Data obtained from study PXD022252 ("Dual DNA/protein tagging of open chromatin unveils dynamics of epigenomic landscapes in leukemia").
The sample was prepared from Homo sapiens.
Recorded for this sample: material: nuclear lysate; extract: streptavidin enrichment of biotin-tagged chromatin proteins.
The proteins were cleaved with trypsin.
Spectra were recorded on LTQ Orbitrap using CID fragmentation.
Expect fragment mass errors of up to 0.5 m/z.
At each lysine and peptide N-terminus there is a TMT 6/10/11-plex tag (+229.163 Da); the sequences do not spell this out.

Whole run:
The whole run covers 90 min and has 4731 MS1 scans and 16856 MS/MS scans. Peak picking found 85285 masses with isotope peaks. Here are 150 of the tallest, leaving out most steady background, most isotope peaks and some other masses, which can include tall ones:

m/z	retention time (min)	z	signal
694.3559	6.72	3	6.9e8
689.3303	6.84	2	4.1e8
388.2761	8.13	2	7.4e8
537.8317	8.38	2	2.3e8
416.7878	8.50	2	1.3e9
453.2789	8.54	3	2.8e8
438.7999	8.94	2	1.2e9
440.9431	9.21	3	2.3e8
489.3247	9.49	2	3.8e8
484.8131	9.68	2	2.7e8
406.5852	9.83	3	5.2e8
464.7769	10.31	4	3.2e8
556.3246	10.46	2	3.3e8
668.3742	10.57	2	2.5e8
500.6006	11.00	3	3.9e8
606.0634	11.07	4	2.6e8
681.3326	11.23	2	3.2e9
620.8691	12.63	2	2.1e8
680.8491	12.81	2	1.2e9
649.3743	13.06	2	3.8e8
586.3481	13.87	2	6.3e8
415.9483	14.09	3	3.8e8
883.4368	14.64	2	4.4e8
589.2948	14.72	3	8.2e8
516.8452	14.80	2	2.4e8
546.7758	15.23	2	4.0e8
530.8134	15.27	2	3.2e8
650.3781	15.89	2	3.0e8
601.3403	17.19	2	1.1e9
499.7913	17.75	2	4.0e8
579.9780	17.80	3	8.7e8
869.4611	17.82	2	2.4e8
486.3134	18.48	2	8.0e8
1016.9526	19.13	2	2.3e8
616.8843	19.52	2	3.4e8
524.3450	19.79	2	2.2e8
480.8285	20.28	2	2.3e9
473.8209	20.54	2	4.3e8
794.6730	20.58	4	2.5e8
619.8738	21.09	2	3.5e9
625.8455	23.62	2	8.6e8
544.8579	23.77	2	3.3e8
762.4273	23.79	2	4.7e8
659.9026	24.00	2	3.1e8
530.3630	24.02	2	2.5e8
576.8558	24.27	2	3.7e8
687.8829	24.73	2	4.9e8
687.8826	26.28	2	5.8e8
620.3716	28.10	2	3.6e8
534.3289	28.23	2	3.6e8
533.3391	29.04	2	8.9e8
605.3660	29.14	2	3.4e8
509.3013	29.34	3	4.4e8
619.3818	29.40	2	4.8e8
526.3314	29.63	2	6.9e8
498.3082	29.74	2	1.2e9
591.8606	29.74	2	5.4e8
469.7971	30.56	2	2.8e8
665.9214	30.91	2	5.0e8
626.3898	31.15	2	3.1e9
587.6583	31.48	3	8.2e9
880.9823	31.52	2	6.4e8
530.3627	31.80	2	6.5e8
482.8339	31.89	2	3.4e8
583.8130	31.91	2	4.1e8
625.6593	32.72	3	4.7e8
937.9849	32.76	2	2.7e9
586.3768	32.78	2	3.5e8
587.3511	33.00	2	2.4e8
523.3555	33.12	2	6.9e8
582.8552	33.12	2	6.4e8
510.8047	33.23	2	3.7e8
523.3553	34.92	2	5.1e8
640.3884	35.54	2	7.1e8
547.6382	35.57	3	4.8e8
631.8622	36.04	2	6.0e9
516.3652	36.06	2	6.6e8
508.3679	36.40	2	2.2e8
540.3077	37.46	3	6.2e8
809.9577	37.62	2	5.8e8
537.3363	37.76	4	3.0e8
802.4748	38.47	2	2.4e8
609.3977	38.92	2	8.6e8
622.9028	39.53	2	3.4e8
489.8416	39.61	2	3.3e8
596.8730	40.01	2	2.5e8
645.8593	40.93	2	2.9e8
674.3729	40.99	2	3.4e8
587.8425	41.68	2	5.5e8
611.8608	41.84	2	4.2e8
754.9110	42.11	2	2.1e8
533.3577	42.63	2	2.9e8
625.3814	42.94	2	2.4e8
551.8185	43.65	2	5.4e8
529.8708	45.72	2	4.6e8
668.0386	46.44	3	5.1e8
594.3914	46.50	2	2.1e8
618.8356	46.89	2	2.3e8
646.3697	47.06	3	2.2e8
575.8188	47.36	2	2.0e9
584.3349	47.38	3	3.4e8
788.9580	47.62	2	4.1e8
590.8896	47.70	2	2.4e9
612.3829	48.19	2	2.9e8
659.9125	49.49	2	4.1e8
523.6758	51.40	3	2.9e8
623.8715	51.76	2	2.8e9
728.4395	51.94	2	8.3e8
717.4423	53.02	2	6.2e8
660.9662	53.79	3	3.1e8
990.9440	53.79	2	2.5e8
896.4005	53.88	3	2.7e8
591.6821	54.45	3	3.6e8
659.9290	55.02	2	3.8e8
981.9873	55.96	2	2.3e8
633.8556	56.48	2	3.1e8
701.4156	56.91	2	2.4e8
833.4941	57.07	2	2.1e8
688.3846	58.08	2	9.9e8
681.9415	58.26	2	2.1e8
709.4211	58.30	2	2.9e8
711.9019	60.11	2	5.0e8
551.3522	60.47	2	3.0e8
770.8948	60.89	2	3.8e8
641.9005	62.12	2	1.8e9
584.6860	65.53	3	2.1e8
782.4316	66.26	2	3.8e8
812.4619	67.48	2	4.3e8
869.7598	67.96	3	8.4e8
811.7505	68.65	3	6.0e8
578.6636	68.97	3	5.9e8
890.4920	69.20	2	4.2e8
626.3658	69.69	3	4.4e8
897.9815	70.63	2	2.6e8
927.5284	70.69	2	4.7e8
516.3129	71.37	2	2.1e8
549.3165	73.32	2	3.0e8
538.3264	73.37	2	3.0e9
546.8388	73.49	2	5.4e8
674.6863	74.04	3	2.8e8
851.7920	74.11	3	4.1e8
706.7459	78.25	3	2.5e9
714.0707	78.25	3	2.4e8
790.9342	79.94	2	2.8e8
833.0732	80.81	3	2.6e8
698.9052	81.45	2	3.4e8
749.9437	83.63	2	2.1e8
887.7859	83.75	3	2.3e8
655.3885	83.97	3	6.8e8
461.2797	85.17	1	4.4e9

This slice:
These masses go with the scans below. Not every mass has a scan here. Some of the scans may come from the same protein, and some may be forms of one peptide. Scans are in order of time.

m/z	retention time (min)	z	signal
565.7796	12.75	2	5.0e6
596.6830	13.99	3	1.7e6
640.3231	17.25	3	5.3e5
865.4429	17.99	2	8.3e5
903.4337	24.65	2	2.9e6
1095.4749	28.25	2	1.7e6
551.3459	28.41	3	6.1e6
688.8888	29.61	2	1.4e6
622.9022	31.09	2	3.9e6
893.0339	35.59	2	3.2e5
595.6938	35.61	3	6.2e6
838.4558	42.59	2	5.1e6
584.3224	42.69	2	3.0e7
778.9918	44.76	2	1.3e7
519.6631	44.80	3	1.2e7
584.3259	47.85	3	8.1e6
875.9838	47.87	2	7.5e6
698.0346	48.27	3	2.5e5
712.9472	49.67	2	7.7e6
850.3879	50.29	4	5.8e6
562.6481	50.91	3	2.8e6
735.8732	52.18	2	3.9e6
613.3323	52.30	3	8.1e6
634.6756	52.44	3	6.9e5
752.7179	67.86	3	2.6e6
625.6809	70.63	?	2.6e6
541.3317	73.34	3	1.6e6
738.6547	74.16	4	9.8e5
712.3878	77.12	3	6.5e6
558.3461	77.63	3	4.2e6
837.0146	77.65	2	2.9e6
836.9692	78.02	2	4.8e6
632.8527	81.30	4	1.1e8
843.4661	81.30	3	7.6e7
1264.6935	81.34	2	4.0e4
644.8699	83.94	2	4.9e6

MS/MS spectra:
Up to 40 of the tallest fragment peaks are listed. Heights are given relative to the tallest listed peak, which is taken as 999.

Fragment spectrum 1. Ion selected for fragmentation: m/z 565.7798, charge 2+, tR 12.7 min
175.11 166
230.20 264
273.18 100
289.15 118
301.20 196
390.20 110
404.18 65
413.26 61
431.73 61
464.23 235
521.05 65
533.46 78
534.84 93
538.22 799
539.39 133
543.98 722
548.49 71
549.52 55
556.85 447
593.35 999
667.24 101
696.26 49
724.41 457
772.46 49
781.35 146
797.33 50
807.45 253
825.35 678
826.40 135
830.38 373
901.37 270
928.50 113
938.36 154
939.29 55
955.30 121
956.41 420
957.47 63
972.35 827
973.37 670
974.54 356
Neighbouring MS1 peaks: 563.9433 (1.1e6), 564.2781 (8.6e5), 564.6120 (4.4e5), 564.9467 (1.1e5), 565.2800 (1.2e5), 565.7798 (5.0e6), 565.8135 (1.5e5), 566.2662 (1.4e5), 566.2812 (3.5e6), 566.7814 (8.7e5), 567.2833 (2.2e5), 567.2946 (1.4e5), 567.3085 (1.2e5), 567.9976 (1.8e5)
Candidate: AYEMTMR - high
Fragment matches:
175.11 → y1
538.22 → y4
667.24 → y5
830.38 → y6
301.20 → b1
464.23 → b2
593.35 → b3
724.41 → b4
825.35 → b5
956.41 → b6
289.15 → y2-17
390.20 → y3-17
807.45 → b5-18
938.36 → b6-18
273.18 → a1
696.26 → a4
797.33 → a5
556.85 → parent-18^2
539.39 → y4 13C
826.40 → b5 13C
939.29 → b6-18 13C
957.47 → b6 13C

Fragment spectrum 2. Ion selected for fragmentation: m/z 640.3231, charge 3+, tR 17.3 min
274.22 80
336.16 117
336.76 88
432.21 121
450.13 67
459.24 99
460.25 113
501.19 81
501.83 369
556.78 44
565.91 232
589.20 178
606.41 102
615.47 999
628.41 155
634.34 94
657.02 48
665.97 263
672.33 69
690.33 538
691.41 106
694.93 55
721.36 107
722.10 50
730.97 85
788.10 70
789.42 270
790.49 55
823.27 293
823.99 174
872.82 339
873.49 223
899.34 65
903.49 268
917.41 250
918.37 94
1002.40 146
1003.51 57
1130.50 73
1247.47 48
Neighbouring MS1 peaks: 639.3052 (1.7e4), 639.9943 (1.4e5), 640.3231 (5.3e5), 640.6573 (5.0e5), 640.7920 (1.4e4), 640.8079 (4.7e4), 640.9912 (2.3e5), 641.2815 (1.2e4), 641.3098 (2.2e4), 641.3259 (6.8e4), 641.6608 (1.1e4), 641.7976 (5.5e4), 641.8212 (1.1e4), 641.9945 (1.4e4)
Candidate: TTPN(deam)SGDVQVTEDAVR - medium
Fragment matches:
274.22 → y2
460.25 → y4
589.20 → y5
690.33 → y6
789.42 → y7
917.41 → y8
459.24 → y8^2
432.21 → b2
903.49 → b7
1002.40 → b8
501.83 → b8^2
1130.50 → b9
565.91 → b9^2
615.47 → b10^2
665.97 → b11^2
788.10 → b13^2
823.27 → b14^2
872.82 → b15^2
672.33 → y6-18
899.34 → y8-18
450.13 → y8-18^2
556.78 → b9-18^2
606.41 → b10-18^2
657.02 → b11-18^2
721.36 → b12-18^2
634.34 → parent-18^3
691.41 → y6 13C
790.49 → y7 13C
918.37 → y8 13C
1003.51 → b8 13C

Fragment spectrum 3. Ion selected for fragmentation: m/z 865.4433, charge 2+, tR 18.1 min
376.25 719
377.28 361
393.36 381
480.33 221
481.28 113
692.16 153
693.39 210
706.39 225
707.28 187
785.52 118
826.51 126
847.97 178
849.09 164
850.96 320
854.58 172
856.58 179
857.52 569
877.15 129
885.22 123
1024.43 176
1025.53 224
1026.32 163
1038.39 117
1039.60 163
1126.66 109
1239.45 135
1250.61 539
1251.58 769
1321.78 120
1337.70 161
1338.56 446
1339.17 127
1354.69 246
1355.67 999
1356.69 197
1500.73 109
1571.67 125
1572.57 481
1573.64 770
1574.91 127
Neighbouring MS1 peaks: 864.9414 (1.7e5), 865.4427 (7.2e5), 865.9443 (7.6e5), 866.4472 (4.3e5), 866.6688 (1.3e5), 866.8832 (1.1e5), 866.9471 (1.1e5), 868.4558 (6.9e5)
Candidate: YSPEFANSNDK - high
Fragment matches:
376.25 → y1
1024.43 → y7
1250.61 → y9
1337.70 → y10
393.36 → b1
480.33 → b2
706.39 → b4
1354.69 → b10
856.58 → parent-18^2

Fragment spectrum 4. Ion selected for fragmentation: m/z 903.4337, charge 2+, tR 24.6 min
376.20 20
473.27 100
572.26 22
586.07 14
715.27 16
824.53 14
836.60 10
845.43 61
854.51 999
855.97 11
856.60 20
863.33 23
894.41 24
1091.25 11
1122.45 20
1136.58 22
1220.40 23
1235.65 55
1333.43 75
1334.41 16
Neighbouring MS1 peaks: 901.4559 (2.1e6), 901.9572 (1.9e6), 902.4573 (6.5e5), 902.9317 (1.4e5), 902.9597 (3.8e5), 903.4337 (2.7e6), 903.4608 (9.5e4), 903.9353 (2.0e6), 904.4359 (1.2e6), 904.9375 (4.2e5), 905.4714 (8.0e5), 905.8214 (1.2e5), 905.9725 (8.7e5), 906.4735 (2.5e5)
Candidate: SEGS(ph)EYEEIPK - low / S(ph)EGSEYEEIPK - very low / SEGS(ph)EYEELPK - very low
Fragment matches for the leading candidate:
376.20 → y1
473.27 → y2
1136.58 → y7
1091.25 → b7
1220.40 → b8
1333.43 → b9
572.26 → b4-98
1122.45 → b8-98
1235.65 → b9-98
854.51 → parent-98^2
894.41 → parent-18^2
1334.41 → b9 13C

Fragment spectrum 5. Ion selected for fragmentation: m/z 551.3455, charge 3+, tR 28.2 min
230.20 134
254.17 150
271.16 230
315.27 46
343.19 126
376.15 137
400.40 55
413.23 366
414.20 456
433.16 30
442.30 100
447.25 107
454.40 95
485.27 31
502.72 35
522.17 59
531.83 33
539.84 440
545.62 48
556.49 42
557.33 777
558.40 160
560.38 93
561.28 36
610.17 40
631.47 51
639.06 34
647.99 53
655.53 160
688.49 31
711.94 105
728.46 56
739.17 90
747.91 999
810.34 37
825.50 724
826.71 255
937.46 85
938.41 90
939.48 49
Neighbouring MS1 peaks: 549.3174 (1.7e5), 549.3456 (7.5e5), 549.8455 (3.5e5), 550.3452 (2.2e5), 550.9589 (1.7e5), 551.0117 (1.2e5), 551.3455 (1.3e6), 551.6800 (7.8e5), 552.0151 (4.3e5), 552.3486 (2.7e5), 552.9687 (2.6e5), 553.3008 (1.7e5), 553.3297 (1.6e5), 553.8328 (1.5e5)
Candidate: LVDNRPPALAK - high
Fragment matches:
376.15 → y1
447.25 → y2
560.38 → y3
631.47 → y4
728.46 → y5
825.50 → y6
413.23 → y6^2
655.53 → y10^2
343.19 → b1
442.30 → b2
557.33 → b3
639.06 → b10^2
315.27 → a1
414.20 → b5^2 or a2
558.40 → b3 13C
561.28 → y3 13C

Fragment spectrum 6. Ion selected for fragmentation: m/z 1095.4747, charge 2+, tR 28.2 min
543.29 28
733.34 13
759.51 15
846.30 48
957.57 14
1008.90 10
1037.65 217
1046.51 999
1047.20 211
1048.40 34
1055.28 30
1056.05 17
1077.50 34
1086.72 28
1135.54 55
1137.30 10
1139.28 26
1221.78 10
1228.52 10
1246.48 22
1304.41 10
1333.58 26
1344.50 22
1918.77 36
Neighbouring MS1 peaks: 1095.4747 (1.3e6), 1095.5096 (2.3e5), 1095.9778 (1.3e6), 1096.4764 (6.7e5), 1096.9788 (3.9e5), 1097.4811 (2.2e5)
Candidate: MNEEISSDS(ph)ESESLAPR - medium / MNEEISSDSES(ph)ESLAPR - very low
Localization is not certain.
Fragment matches for the leading candidate:
543.29 → y5
759.51 → y7
1055.28 → y9
1344.50 → y12
733.34 → b4
846.30 → b5
1135.54 → b8
1918.77 → b15
957.57 → y9-98
1246.48 → y12-98
1333.58 → b10-98
1046.51 → parent-98^2
1086.72 → parent-18^2

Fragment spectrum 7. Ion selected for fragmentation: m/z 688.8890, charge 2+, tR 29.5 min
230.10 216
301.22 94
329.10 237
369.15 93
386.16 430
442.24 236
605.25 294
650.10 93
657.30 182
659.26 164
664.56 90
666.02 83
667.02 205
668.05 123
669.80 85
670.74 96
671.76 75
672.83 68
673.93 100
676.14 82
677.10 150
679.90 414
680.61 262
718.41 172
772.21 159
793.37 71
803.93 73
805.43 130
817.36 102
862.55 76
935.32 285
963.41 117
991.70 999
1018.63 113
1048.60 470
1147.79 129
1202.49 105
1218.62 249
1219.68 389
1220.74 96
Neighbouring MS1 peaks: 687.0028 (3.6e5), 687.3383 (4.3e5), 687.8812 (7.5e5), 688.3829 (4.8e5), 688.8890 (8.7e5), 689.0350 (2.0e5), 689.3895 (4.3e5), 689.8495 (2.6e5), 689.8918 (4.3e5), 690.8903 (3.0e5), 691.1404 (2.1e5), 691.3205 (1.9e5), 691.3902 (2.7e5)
Candidate: VLYLSGEPNR - high
Fragment matches:
386.16 → y3
659.26 → y6
772.21 → y7
935.32 → y8
1048.60 → y9
329.10 → b1
442.24 → b2
605.25 → b3
718.41 → b4
805.43 → b5
862.55 → b6
991.70 → b7
1202.49 → b9
369.15 → y3-17
301.22 → a1
679.90 → parent-18^2

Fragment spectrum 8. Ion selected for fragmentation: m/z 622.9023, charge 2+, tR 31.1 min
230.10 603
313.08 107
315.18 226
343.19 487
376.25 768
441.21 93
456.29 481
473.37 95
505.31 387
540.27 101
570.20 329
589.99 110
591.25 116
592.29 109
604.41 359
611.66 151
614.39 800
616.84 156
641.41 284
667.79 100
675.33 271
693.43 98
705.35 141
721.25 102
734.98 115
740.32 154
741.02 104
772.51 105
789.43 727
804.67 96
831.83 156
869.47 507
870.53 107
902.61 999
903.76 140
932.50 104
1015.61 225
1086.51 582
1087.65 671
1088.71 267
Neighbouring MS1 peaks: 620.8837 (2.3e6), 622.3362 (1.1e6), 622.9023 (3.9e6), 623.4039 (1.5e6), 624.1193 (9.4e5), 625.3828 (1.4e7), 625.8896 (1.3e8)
Candidate: IINAVEK - high
Fragment matches:
376.25 → y1
505.31 → y2
604.41 → y3
675.33 → y4
789.43 → y5
902.61 → y6
343.19 → b1
456.29 → b2
570.20 → b3
641.41 → b4
740.32 → b5
869.47 → b6
315.18 → a1
870.53 → b6 13C
903.76 → y6 13C

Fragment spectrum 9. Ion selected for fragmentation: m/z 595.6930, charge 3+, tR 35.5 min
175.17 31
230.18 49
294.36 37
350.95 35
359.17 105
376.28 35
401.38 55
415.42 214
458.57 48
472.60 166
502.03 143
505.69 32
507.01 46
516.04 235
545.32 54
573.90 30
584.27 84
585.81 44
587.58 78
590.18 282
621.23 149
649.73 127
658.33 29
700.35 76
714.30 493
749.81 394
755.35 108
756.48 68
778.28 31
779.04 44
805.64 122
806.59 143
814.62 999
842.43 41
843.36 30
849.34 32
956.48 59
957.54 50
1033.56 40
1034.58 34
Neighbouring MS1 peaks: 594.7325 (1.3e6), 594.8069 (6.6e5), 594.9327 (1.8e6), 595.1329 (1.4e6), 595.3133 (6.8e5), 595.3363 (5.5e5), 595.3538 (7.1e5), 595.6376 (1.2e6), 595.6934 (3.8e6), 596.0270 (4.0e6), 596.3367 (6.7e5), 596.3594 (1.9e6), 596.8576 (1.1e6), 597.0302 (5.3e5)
Candidate: KLENSPLGEALR - high
Fragment matches:
175.17 → y1
359.17 → y3
545.32 → y5
658.33 → y6
755.35 → y7
842.43 → y8
956.48 → y9
587.58 → b1
294.36 → b1^2
700.35 → b2
350.95 → b2^2
415.42 → b3^2
472.60 → b4^2
516.04 → b5^2
621.23 → b7^2
649.73 → b8^2
714.30 → b9^2
749.81 → b10^2
805.64 → b11^2
756.48 → y7 13C

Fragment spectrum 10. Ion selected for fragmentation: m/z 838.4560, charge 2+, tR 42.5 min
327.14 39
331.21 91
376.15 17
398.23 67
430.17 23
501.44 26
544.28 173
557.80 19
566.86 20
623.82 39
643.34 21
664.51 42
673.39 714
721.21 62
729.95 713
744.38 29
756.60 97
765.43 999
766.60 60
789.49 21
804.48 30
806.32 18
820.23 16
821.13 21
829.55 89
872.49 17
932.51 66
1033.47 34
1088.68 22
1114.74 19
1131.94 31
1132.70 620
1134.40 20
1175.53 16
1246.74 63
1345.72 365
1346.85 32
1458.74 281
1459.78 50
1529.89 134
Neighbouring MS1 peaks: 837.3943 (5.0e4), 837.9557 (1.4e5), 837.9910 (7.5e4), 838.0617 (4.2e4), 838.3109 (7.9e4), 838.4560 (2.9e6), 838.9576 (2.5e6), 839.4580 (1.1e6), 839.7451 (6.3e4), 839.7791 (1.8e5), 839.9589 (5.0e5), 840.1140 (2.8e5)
Candidate: TGLSSEQTVNVLAQ - medium / GTLSSEQTVNVLAQ - very low
Two adjacent residues could be the other way round.
Fragment matches for the leading candidate:
430.17 → y4
544.28 → y5
643.34 → y6
744.38 → y7
872.49 → y8
1088.68 → y10
1345.72 → y13
501.44 → b3
804.48 → b6
932.51 → b7
1033.47 → b8
1132.70 → b9
1246.74 → b10
1458.74 → b12
1529.89 → b13
331.21 → y3 or b1
829.55 → parent-18^2
1346.85 → y13 13C
1459.78 → b12 13C

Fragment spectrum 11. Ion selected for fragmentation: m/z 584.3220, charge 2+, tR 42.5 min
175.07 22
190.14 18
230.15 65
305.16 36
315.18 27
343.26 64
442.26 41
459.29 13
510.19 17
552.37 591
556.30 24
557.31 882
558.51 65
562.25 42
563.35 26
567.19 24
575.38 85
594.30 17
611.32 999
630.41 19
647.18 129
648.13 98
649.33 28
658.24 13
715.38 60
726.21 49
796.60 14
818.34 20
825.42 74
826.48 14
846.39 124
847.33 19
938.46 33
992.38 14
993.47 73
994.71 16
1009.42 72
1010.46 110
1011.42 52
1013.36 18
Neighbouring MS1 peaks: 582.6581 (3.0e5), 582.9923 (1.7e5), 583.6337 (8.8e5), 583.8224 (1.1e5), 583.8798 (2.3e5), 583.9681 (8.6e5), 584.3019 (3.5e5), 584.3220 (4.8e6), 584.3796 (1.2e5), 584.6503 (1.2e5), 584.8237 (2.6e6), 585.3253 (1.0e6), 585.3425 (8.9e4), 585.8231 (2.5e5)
Candidate: LVDTGMFR - high
Fragment matches:
175.07 → y1
611.32 → y5
726.21 → y6
825.42 → y7
343.26 → b1
442.26 → b2
557.31 → b3
715.38 → b5
846.39 → b6
993.47 → b7
305.16 → y2-17
315.18 → a1
818.34 → a6
575.38 → parent-18^2
826.48 → y7 13C
847.33 → b6 13C

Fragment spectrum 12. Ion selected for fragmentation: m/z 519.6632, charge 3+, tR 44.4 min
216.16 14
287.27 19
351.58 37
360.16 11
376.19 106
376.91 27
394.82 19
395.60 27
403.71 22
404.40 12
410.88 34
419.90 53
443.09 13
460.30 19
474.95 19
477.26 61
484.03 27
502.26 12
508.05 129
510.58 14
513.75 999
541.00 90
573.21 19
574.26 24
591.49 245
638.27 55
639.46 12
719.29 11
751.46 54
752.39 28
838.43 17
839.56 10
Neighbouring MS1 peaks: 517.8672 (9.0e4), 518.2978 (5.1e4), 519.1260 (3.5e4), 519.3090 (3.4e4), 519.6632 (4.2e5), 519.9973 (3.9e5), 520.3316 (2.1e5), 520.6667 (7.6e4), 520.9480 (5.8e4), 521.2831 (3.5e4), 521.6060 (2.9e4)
Candidate: PVLVLSQNTK - high
Fragment matches:
376.19 → y1
477.26 → y2
403.71 → y5^2
638.27 → b4
751.46 → b5
419.90 → b6^2
484.03 → b7^2
541.00 → b8^2
591.49 → b9^2
574.26 → y3-17
410.88 → b6-18^2
513.75 → parent-18^3
639.46 → b4 13C
752.39 → b5 13C

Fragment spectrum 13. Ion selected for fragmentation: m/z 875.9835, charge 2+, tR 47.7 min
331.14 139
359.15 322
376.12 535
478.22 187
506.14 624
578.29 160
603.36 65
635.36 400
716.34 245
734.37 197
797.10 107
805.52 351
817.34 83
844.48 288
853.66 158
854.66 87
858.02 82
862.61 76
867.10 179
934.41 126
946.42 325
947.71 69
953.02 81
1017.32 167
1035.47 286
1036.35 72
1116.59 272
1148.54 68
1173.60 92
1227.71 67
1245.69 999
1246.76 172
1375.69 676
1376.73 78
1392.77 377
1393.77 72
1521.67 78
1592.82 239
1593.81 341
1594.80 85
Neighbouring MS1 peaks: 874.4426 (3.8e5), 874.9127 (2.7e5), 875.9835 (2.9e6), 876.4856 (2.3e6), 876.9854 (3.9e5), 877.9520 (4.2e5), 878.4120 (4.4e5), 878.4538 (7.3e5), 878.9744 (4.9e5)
Candidate: EFPITEAVGSDK - high
Fragment matches:
376.12 → y1
578.29 → y3
635.36 → y4
734.37 → y5
805.52 → y6
934.41 → y7
1035.47 → y8
1148.54 → y9
1245.69 → y10
1392.77 → y11
359.15 → b1
506.14 → b2
603.36 → b3
716.34 → b4
817.34 → b5
946.42 → b6
1116.59 → b8
1173.60 → b9
1375.69 → b11
1227.71 → y10-18
331.14 → a1
478.22 → a2
867.10 → parent-18^2
1036.35 → y8 13C
1246.76 → y10 13C
1376.73 → b11 13C
1393.77 → y11 13C

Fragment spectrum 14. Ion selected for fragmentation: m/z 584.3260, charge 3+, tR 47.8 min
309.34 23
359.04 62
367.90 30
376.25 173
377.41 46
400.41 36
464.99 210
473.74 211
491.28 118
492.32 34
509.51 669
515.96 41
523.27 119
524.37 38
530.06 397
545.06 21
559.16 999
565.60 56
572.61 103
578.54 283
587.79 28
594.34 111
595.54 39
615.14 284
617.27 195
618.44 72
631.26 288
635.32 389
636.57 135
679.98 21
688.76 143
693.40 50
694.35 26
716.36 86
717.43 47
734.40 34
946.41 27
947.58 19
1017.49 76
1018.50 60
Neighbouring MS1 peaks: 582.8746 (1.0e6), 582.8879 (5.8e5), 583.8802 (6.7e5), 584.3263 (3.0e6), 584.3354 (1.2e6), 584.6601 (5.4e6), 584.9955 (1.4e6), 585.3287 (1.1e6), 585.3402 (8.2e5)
The same neutral mass as scan 13, at another charge and at about the same time. The peaks in common include scan 13's b4, b6, y1, y4 and y5.
Candidate: EFPITEAVGSDK - high
Fragment matches:
376.25 → y1
491.28 → y2
635.32 → y4
734.40 → y5
367.90 → y5^2
716.36 → b4
946.41 → b6
473.74 → b6^2
1017.49 → b7
509.51 → b7^2
559.16 → b8^2
631.26 → b10^2
617.27 → y4-18
464.99 → b6-18^2
377.41 → y1 13C
492.32 → y2 13C
618.44 → y4-18 13C
947.58 → b6 13C

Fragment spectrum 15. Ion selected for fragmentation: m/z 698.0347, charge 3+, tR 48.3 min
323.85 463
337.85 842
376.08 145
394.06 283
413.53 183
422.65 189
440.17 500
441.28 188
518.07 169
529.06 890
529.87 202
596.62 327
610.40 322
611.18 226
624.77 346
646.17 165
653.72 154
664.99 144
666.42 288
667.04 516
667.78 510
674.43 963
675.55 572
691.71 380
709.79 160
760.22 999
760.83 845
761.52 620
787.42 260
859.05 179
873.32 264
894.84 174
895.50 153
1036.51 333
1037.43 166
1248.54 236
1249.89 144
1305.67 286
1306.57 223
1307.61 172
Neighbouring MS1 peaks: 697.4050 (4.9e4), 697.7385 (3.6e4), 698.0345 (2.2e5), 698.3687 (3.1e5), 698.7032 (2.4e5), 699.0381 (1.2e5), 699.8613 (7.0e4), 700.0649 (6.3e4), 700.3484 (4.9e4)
Candidate: PIPHIGPDYIPTEEER - high
Fragment matches:
760.22 → y6
873.32 → y7
1036.51 → y8
1248.54 → y10
624.77 → y10^2
1305.67 → y11
653.72 → y11^2
709.79 → y12^2
440.17 → b2
674.43 → b4
337.85 → b4^2
787.42 → b5
422.65 → b6^2
529.06 → b8^2
610.40 → b9^2
667.04 → b10^2
894.84 → b14^2
646.17 → y5-17
441.28 → b2 13C
1037.43 → y8 13C
1306.57 → y11 13C

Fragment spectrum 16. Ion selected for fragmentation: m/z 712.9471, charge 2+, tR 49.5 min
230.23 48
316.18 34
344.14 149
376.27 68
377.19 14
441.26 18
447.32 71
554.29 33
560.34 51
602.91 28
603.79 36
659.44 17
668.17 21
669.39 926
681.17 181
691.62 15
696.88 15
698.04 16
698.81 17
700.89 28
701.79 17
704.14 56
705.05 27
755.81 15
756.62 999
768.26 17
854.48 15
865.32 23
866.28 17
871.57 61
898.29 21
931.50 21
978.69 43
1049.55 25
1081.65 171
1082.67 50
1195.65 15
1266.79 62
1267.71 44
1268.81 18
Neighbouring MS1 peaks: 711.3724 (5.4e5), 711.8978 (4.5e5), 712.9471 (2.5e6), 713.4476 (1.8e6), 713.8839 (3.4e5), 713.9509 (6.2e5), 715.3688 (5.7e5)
Candidate: NPLDPVLAK - high
Fragment matches:
376.27 → y1
447.32 → y2
560.34 → y3
756.62 → y5
871.57 → y6
1081.65 → y8
344.14 → b1
441.26 → b2
554.29 → b3
669.39 → b4
978.69 → b7
1049.55 → b8
316.18 → a1
704.14 → parent-18^2
377.19 → y1 13C
1082.67 → y8 13C

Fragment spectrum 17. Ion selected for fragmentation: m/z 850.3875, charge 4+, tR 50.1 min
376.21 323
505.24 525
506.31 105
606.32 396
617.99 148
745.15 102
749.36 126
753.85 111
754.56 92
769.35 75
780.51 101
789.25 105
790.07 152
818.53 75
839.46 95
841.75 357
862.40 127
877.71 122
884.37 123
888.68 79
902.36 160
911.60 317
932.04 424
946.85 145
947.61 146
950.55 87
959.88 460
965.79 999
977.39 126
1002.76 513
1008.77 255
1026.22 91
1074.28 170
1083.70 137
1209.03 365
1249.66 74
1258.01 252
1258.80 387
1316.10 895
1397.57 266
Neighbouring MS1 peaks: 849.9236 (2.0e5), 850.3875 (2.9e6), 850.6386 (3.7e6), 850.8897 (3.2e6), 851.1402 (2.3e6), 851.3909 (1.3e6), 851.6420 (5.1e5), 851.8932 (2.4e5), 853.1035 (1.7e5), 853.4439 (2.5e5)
Candidate: EFDQLDQENDDGWAGAHEEVDYTEK - high
Fragment matches:
376.21 → y1
505.24 → y2
606.32 → y3
769.35 → y4
884.37 → y5
753.85 → y11^2
789.25 → y12^2
1026.22 → y16^2
749.36 → b4
862.40 → b5
977.39 → b6
818.53 → b12^2
911.60 → b13^2
946.85 → b14^2
1258.01 → b20^2
1397.57 → b22^2
780.51 → y12-18^2

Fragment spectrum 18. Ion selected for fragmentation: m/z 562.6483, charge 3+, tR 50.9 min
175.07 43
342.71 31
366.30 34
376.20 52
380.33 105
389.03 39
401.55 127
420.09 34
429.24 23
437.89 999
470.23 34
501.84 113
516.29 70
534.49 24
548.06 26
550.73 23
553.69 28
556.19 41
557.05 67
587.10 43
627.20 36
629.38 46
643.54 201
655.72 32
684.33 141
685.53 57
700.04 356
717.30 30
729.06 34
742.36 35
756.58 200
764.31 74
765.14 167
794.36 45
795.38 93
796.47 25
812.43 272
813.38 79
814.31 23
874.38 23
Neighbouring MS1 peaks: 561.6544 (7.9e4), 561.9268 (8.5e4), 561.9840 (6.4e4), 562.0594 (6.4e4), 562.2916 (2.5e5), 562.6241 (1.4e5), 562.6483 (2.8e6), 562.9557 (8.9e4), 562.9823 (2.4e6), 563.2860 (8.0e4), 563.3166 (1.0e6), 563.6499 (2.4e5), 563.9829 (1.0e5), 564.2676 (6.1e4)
Candidate: FRPEDQPWLLR - high
Fragment matches:
175.07 → y1
684.33 → y5
342.71 → y5^2
812.43 → y6
380.33 → b4^2
874.38 → b5
437.89 → b5^2
501.84 → b6^2
643.54 → b8^2
700.04 → b9^2
756.58 → b10^2
795.38 → y6-17
516.29 → b2-17
742.36 → b4-17
796.47 → y6-17 13C
813.38 → y6 13C

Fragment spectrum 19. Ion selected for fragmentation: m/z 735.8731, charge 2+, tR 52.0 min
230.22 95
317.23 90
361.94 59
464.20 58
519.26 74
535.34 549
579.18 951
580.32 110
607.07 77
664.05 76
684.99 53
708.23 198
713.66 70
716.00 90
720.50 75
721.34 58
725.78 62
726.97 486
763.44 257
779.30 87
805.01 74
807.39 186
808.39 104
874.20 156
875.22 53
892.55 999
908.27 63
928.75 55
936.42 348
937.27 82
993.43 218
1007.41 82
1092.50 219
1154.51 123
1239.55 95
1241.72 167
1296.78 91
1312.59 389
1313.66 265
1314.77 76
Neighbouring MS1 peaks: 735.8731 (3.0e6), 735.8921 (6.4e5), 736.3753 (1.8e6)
Candidate: SFDEVEGVFGR - high
Fragment matches:
535.34 → y5
763.44 → y7
892.55 → y8
1007.41 → y9
1154.51 → y10
317.23 → b1
464.20 → b2
579.18 → b3
708.23 → b4
807.39 → b5
936.42 → b6
993.43 → b7
1092.50 → b8
1239.55 → b9
1296.78 → b10
779.30 → a5
726.97 → parent-18^2
580.32 → b3 13C
808.39 → b5 13C
937.27 → b6 13C

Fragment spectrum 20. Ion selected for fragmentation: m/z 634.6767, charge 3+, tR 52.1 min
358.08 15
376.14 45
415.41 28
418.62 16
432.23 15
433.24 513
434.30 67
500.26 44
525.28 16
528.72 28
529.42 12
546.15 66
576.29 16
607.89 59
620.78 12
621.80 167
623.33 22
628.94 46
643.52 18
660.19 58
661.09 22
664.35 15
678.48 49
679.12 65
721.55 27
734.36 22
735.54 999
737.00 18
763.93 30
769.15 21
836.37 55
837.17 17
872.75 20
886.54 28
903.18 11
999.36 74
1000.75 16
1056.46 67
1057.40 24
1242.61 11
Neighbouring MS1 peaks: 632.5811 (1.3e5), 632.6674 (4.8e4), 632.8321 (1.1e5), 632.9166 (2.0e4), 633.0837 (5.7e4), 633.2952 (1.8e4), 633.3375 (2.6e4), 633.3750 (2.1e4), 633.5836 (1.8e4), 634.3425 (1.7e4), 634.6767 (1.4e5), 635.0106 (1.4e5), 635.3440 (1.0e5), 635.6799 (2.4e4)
Candidate: SVEQYYGWNIGK - high
Fragment matches:
376.14 → y1
433.24 → y2
546.15 → y3
660.19 → y4
836.37 → b5
999.36 → b6
500.26 → b6^2
1056.46 → b7
528.72 → b7^2
621.80 → b8^2
735.54 → b10^2
763.93 → b11^2
434.30 → y2 13C
661.09 → y4 13C
837.17 → b5 13C
1057.40 → b7 13C

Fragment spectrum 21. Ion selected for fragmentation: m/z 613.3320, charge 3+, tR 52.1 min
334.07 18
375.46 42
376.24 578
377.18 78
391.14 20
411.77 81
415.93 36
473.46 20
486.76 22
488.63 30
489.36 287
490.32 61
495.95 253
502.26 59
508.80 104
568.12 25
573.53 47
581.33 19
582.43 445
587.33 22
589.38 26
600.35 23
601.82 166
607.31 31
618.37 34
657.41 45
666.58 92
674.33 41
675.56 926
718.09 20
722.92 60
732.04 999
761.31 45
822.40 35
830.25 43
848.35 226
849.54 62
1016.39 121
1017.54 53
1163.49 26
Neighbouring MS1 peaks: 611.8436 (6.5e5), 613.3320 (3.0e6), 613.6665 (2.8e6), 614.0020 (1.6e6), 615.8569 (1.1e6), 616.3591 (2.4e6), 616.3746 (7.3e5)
Candidate: WGNSSSPAFGELK - high
Fragment matches:
376.24 → y1
489.36 → y2
618.37 → y3
822.40 → y5
411.77 → y5^2
495.95 → y7^2
587.33 → b3
674.33 → b4
761.31 → b5
848.35 → b6
1016.39 → b8
508.80 → b8^2
1163.49 → b9
582.43 → b9^2
732.04 → b12^2
600.35 → y3-18
486.76 → y7-18^2
601.82 → b10-18^2
666.58 → b11-18^2
722.92 → b12-18^2
675.56 → b11^2 or y4
607.31 → parent-18^3
377.18 → y1 13C
490.32 → y2 13C
849.54 → b6 13C
1017.54 → b8 13C

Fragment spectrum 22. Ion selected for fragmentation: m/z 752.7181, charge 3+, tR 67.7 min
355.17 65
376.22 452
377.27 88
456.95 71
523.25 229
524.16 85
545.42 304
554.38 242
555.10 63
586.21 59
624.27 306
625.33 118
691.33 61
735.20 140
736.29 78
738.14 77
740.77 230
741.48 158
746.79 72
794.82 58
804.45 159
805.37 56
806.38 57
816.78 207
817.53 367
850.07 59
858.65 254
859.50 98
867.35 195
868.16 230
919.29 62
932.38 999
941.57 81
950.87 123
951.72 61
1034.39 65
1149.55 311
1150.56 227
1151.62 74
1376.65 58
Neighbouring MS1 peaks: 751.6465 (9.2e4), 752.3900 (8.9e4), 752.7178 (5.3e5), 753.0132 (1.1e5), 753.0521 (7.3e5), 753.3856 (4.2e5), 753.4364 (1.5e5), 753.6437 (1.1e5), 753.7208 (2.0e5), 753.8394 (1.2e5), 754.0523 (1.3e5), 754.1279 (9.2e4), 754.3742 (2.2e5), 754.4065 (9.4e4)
Candidate: SFNLLDDDPEQETFK - high
Fragment matches:
376.22 → y1
523.25 → y2
624.27 → y3
554.38 → y7^2
691.33 → b4
804.45 → b5
1034.39 → b7
1149.55 → b8
816.78 → b12^2
867.35 → b13^2
545.42 → y7-18^2
858.65 → b13-18^2
932.38 → b14-18^2
746.79 → parent-18^3
377.27 → y1 13C
524.16 → y2 13C
625.33 → y3 13C
805.37 → b5 13C
1150.56 → b8 13C

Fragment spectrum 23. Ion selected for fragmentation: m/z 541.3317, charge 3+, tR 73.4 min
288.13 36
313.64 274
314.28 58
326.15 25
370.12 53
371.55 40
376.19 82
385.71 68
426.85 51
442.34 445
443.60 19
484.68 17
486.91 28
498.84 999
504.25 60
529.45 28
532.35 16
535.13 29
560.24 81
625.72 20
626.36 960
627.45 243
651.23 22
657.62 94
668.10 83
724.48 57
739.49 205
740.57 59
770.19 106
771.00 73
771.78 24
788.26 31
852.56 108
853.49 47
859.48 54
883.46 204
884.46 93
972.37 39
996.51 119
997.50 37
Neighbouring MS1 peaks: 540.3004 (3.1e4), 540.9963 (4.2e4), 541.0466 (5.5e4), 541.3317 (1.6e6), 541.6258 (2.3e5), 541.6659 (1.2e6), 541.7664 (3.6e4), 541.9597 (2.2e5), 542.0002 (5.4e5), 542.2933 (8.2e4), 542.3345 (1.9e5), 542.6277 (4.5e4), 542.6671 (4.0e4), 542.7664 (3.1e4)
Candidate: no confident match

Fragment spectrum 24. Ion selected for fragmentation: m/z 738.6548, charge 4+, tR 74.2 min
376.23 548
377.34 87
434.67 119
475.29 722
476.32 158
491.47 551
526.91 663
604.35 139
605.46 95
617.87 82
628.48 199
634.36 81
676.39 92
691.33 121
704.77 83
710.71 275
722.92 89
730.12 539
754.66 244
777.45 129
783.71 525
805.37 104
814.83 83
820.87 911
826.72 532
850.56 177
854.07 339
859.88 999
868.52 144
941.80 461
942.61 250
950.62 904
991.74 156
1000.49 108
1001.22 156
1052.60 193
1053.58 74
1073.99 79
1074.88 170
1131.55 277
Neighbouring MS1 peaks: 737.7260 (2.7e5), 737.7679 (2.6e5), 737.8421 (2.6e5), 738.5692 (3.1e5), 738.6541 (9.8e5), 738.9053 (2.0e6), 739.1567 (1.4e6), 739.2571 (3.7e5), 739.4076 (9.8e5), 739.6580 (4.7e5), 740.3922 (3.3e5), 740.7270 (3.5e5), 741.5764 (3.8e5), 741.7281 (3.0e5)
Candidate: PADLQNLAPGTHPPFITFNSEVK - high
Fragment matches:
376.23 → y1
475.29 → y2
604.35 → y3
691.33 → y4
805.37 → y5
1053.58 → y7
754.66 → y11^2
950.62 → y15^2
868.52 → b6
491.47 → b7^2
1052.60 → b8
722.92 → b12^2
1000.49 → b17^2
1073.99 → b18^2
991.74 → b17-18^2
1131.55 → b19^2 or b9-18
377.34 → y1 13C
476.32 → y2 13C

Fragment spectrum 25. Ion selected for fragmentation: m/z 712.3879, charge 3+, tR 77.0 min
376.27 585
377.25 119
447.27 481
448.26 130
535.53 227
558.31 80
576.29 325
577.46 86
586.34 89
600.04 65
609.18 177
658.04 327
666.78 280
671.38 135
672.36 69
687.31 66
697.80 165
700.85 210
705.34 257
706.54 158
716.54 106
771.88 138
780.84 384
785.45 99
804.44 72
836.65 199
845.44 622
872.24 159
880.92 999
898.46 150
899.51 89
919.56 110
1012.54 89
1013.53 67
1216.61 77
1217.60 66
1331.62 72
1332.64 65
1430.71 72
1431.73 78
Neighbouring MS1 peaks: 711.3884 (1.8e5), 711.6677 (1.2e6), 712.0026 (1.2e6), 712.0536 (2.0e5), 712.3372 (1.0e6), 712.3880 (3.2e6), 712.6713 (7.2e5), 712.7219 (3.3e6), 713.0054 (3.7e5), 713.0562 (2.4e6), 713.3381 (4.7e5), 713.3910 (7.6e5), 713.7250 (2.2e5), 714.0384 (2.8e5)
Candidate: AWALNLNGFDVEEAK - high
Fragment matches:
376.27 → y1
447.27 → y2
576.29 → y3
705.34 → y4
804.44 → y5
919.56 → y6
558.31 → b3
671.38 → b4
785.45 → b5
898.46 → b6
1012.54 → b7
535.53 → b8^2
1216.61 → b9
609.18 → b9^2
1331.62 → b10
1430.71 → b11
780.84 → b12^2
880.92 → b14^2
687.31 → y4-18
600.04 → b9-18^2
666.78 → b10^2 or y10-18^2
771.88 → b12-18^2 or b12-17^2
377.25 → y1 13C
448.26 → y2 13C
577.46 → y3 13C
672.36 → b4 13C
899.51 → b6 13C
1013.53 → b7 13C
1217.60 → b9 13C
1431.73 → b11 13C

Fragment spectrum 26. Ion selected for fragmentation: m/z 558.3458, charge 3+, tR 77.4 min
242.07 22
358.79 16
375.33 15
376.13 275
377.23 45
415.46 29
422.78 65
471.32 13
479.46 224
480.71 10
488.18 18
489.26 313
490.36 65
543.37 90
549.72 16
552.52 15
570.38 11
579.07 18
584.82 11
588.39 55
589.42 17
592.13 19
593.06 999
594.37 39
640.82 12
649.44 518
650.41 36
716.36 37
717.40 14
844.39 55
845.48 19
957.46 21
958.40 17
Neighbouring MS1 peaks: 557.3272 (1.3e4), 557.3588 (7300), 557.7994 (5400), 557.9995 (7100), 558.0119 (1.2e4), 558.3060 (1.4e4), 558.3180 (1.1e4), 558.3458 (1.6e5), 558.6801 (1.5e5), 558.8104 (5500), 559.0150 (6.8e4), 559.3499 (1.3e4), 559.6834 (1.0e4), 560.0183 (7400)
Candidate: ETAEALLQVLK - high
Fragment matches:
376.13 → y1
489.26 → y2
588.39 → y3
716.36 → y4
415.46 → y5^2
844.39 → b6
422.78 → b6^2
957.46 → b7
479.46 → b7^2
543.37 → b8^2
593.06 → b9^2
649.44 → b10^2
377.23 → y1 13C
490.36 → y2 13C
589.42 → y3 13C
717.40 → y4 13C
845.48 → b6 13C
958.40 → b7 13C

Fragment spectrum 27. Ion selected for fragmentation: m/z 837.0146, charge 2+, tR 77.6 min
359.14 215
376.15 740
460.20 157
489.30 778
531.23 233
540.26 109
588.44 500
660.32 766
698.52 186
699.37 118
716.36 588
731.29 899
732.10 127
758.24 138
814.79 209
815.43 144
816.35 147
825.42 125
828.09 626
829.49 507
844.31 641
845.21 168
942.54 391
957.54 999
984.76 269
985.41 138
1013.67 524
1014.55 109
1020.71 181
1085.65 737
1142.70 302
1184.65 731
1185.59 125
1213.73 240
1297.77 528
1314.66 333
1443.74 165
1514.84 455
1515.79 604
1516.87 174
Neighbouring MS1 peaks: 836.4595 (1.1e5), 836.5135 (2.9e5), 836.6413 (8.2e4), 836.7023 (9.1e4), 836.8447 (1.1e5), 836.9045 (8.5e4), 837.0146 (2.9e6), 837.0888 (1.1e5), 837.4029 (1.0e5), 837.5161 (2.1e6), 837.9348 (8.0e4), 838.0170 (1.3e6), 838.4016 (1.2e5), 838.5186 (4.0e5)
Same neutral mass as scan 26, in a different charge state and at about the same time. The peaks in common include that scan's b6, b7, y1, y2, y3 and y4.
Candidate: ETAEALLQVLK - high
Fragment matches:
376.15 → y1
489.30 → y2
588.44 → y3
716.36 → y4
829.49 → y5
942.54 → y6
1013.67 → y7
1142.70 → y8
1213.73 → y9
1314.66 → y10
359.14 → b1
460.20 → b2
531.23 → b3
660.32 → b4
731.29 → b5
844.31 → b6
957.54 → b7
1085.65 → b8
1184.65 → b9
1297.77 → b10
698.52 → y4-18
828.09 → parent-18^2
732.10 → b5 13C
845.21 → b6 13C
1014.55 → y7 13C
1185.59 → b9 13C

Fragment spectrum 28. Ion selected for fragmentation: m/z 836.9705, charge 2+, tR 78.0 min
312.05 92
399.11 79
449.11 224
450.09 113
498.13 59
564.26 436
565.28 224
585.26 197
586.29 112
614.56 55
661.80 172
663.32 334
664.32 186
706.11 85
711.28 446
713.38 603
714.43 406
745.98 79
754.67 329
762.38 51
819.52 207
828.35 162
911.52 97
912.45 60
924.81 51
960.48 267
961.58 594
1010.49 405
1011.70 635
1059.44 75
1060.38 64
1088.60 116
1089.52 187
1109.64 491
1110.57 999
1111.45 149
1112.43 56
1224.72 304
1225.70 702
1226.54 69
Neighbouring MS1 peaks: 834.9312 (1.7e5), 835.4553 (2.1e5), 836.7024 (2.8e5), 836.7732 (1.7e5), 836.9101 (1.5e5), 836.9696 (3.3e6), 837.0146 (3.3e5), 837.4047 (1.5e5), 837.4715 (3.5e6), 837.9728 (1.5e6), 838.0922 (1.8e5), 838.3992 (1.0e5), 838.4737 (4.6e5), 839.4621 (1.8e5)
Candidate: EIIQPTVVDPVSF - high
Fragment matches:
449.11 → y4
564.26 → y5
663.32 → y6
762.38 → y7
960.48 → y9
1088.60 → y10
585.26 → b3
713.38 → b4
911.52 → b6
1010.49 → b7
1109.64 → b8
1224.72 → b9
664.32 → y6 13C
912.45 → b6 13C

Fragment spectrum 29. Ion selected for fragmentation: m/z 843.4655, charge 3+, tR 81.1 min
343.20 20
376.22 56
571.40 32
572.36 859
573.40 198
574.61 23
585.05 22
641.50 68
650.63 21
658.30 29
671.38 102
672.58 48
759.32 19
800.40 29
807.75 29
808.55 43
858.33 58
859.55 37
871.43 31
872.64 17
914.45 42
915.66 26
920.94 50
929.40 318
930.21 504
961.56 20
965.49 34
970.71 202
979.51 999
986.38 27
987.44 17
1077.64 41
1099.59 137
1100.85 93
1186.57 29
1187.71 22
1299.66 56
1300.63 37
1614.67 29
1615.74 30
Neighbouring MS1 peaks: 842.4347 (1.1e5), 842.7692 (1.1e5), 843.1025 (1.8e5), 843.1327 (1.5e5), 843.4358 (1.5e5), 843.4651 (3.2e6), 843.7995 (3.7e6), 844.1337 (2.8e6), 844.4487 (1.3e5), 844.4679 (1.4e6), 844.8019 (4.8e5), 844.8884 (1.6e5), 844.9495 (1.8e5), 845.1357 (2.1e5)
Candidate: LDGNELDLSLSDLNEVPVK - high
Fragment matches:
376.22 → y1
572.36 → y3
671.38 → y4
800.40 → y5
914.45 → y6
343.20 → b1
871.43 → b6
986.38 → b7
1099.59 → b8
1186.57 → b9
1299.66 → b10
1614.67 → b13
807.75 → b13^2
929.40 → b15^2
641.50 → b10-18^2
573.40 → y3 13C
672.58 → y4 13C
987.44 → b7 13C
1187.71 → b9 13C
1300.63 → b10 13C
1615.74 → b13 13C

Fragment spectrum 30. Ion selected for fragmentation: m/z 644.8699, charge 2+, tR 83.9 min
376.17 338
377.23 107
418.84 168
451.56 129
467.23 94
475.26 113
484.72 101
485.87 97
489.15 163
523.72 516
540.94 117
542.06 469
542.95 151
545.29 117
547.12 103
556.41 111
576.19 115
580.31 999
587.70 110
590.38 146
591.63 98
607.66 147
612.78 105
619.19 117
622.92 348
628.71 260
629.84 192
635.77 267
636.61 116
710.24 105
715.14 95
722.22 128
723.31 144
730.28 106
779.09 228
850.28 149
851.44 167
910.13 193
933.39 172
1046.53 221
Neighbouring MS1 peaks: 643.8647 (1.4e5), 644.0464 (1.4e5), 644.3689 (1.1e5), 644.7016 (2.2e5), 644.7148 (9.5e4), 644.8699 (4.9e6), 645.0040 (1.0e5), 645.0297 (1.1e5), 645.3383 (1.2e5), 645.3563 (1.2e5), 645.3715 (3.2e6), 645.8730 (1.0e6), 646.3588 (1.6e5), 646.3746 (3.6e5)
Candidate: not identified

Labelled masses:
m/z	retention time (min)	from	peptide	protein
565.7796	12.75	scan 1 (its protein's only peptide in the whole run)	AYEMTMR	LMO2 (rests on one peptide)
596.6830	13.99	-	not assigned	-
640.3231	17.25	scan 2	TTPN(deam)SGDVQVTEDAVR (uncertain)	GTF2F1, if the peptide is right
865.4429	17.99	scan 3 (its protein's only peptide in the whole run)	YSPEFANSNDK	NUS1 (rests on one peptide)
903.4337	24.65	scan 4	SEGS(ph)EYEEIPK (site uncertain)	PRRC2A (or a close relative)
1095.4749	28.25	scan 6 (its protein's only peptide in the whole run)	MNEEISSDS(ph)ESESLAPR (site uncertain)	RRP9 (rests on one peptide)
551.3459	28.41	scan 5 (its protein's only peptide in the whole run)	LVDNRPPALAK	TMEM131 (rests on one peptide)
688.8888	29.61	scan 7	VLYLSGEPNR	MTHFR
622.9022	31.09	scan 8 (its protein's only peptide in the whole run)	IINAVEK	POLE2 (rests on one peptide)
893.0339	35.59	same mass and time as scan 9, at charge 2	KLENSPLGEALR	OCIAD1
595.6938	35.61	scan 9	KLENSPLGEALR	OCIAD1
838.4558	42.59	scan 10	TGLSSEQTVNVLAQ (uncertain)	GTF2F1, if the peptide is right
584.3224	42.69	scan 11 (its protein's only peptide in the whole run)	LVDTGMFR	RDH10 (rests on one peptide)
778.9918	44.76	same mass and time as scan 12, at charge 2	PVLVLSQNTK	CCT3
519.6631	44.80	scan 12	PVLVLSQNTK	CCT3
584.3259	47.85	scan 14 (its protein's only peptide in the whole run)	EFPITEAVGSDK	MIS18BP1 (rests on one peptide)
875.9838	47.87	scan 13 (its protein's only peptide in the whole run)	EFPITEAVGSDK	MIS18BP1 (rests on one peptide)
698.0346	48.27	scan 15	PIPHIGPDYIPTEEER	OCIAD1
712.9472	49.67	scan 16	NPLDPVLAK	LRRC59
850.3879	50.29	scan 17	EFDQLDQENDDGWAGAHEEVDYTEK	PRRC2A
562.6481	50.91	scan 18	FRPEDQPWLLR	GTF2F1
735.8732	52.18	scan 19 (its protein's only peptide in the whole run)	SFDEVEGVFGR	GIGYF2 (rests on one peptide)
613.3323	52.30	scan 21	WGNSSSPAFGELK	MTHFR
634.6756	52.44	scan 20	SVEQYYGWNIGK	YEATS2
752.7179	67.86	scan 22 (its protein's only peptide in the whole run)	SFNLLDDDPEQETFK	DCAF17 (rests on one peptide)
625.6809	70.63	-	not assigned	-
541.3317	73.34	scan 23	not assigned	-
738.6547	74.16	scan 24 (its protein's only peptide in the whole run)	PADLQNLAPGTHPPFITFNSEVK	CLIC4 (rests on one peptide)
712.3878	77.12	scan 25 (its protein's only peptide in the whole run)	AWALNLNGFDVEEAK	CDC20 (rests on one peptide)
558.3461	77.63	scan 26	ETAEALLQVLK	MTHFR
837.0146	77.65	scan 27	ETAEALLQVLK	MTHFR
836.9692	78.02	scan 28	EIIQPTVVDPVSF	MTHFR
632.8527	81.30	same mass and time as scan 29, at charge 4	LDGNELDLSLSDLNEVPVK	LRRC59
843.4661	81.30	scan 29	LDGNELDLSLSDLNEVPVK	LRRC59
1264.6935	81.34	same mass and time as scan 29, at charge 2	LDGNELDLSLSDLNEVPVK	LRRC59
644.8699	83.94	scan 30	not assigned	-

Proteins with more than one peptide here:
- Scans 4 and 17: 2 peptides of Protein PRRC2A (PRRC2A, P48634). These scans cover residues 314-338 and 1089-1099 of its 2157 residues. 1 of the peptides could also come from a close relative.
- Scans 7, 21, 26, 27 and 28: 4 peptides of Methylenetetrahydrofolate reductase (NADPH) (MTHFR, P42898). These scans cover residues 389-401, 436-445, 520-530 and 568-580 of its 656 residues.
- Scans 9 and 15: 2 peptides of OCIA domain-containing protein 1 (OCIAD1, Q9NX40). These scans cover residues 17-32 and 104-115 of its 245 residues.
- Scans 16 and 29: 2 peptides of Leucine-rich repeat-containing protein 59 (LRRC59, Q96AG4). These scans cover residues 15-33 and 118-126 of its 307 residues.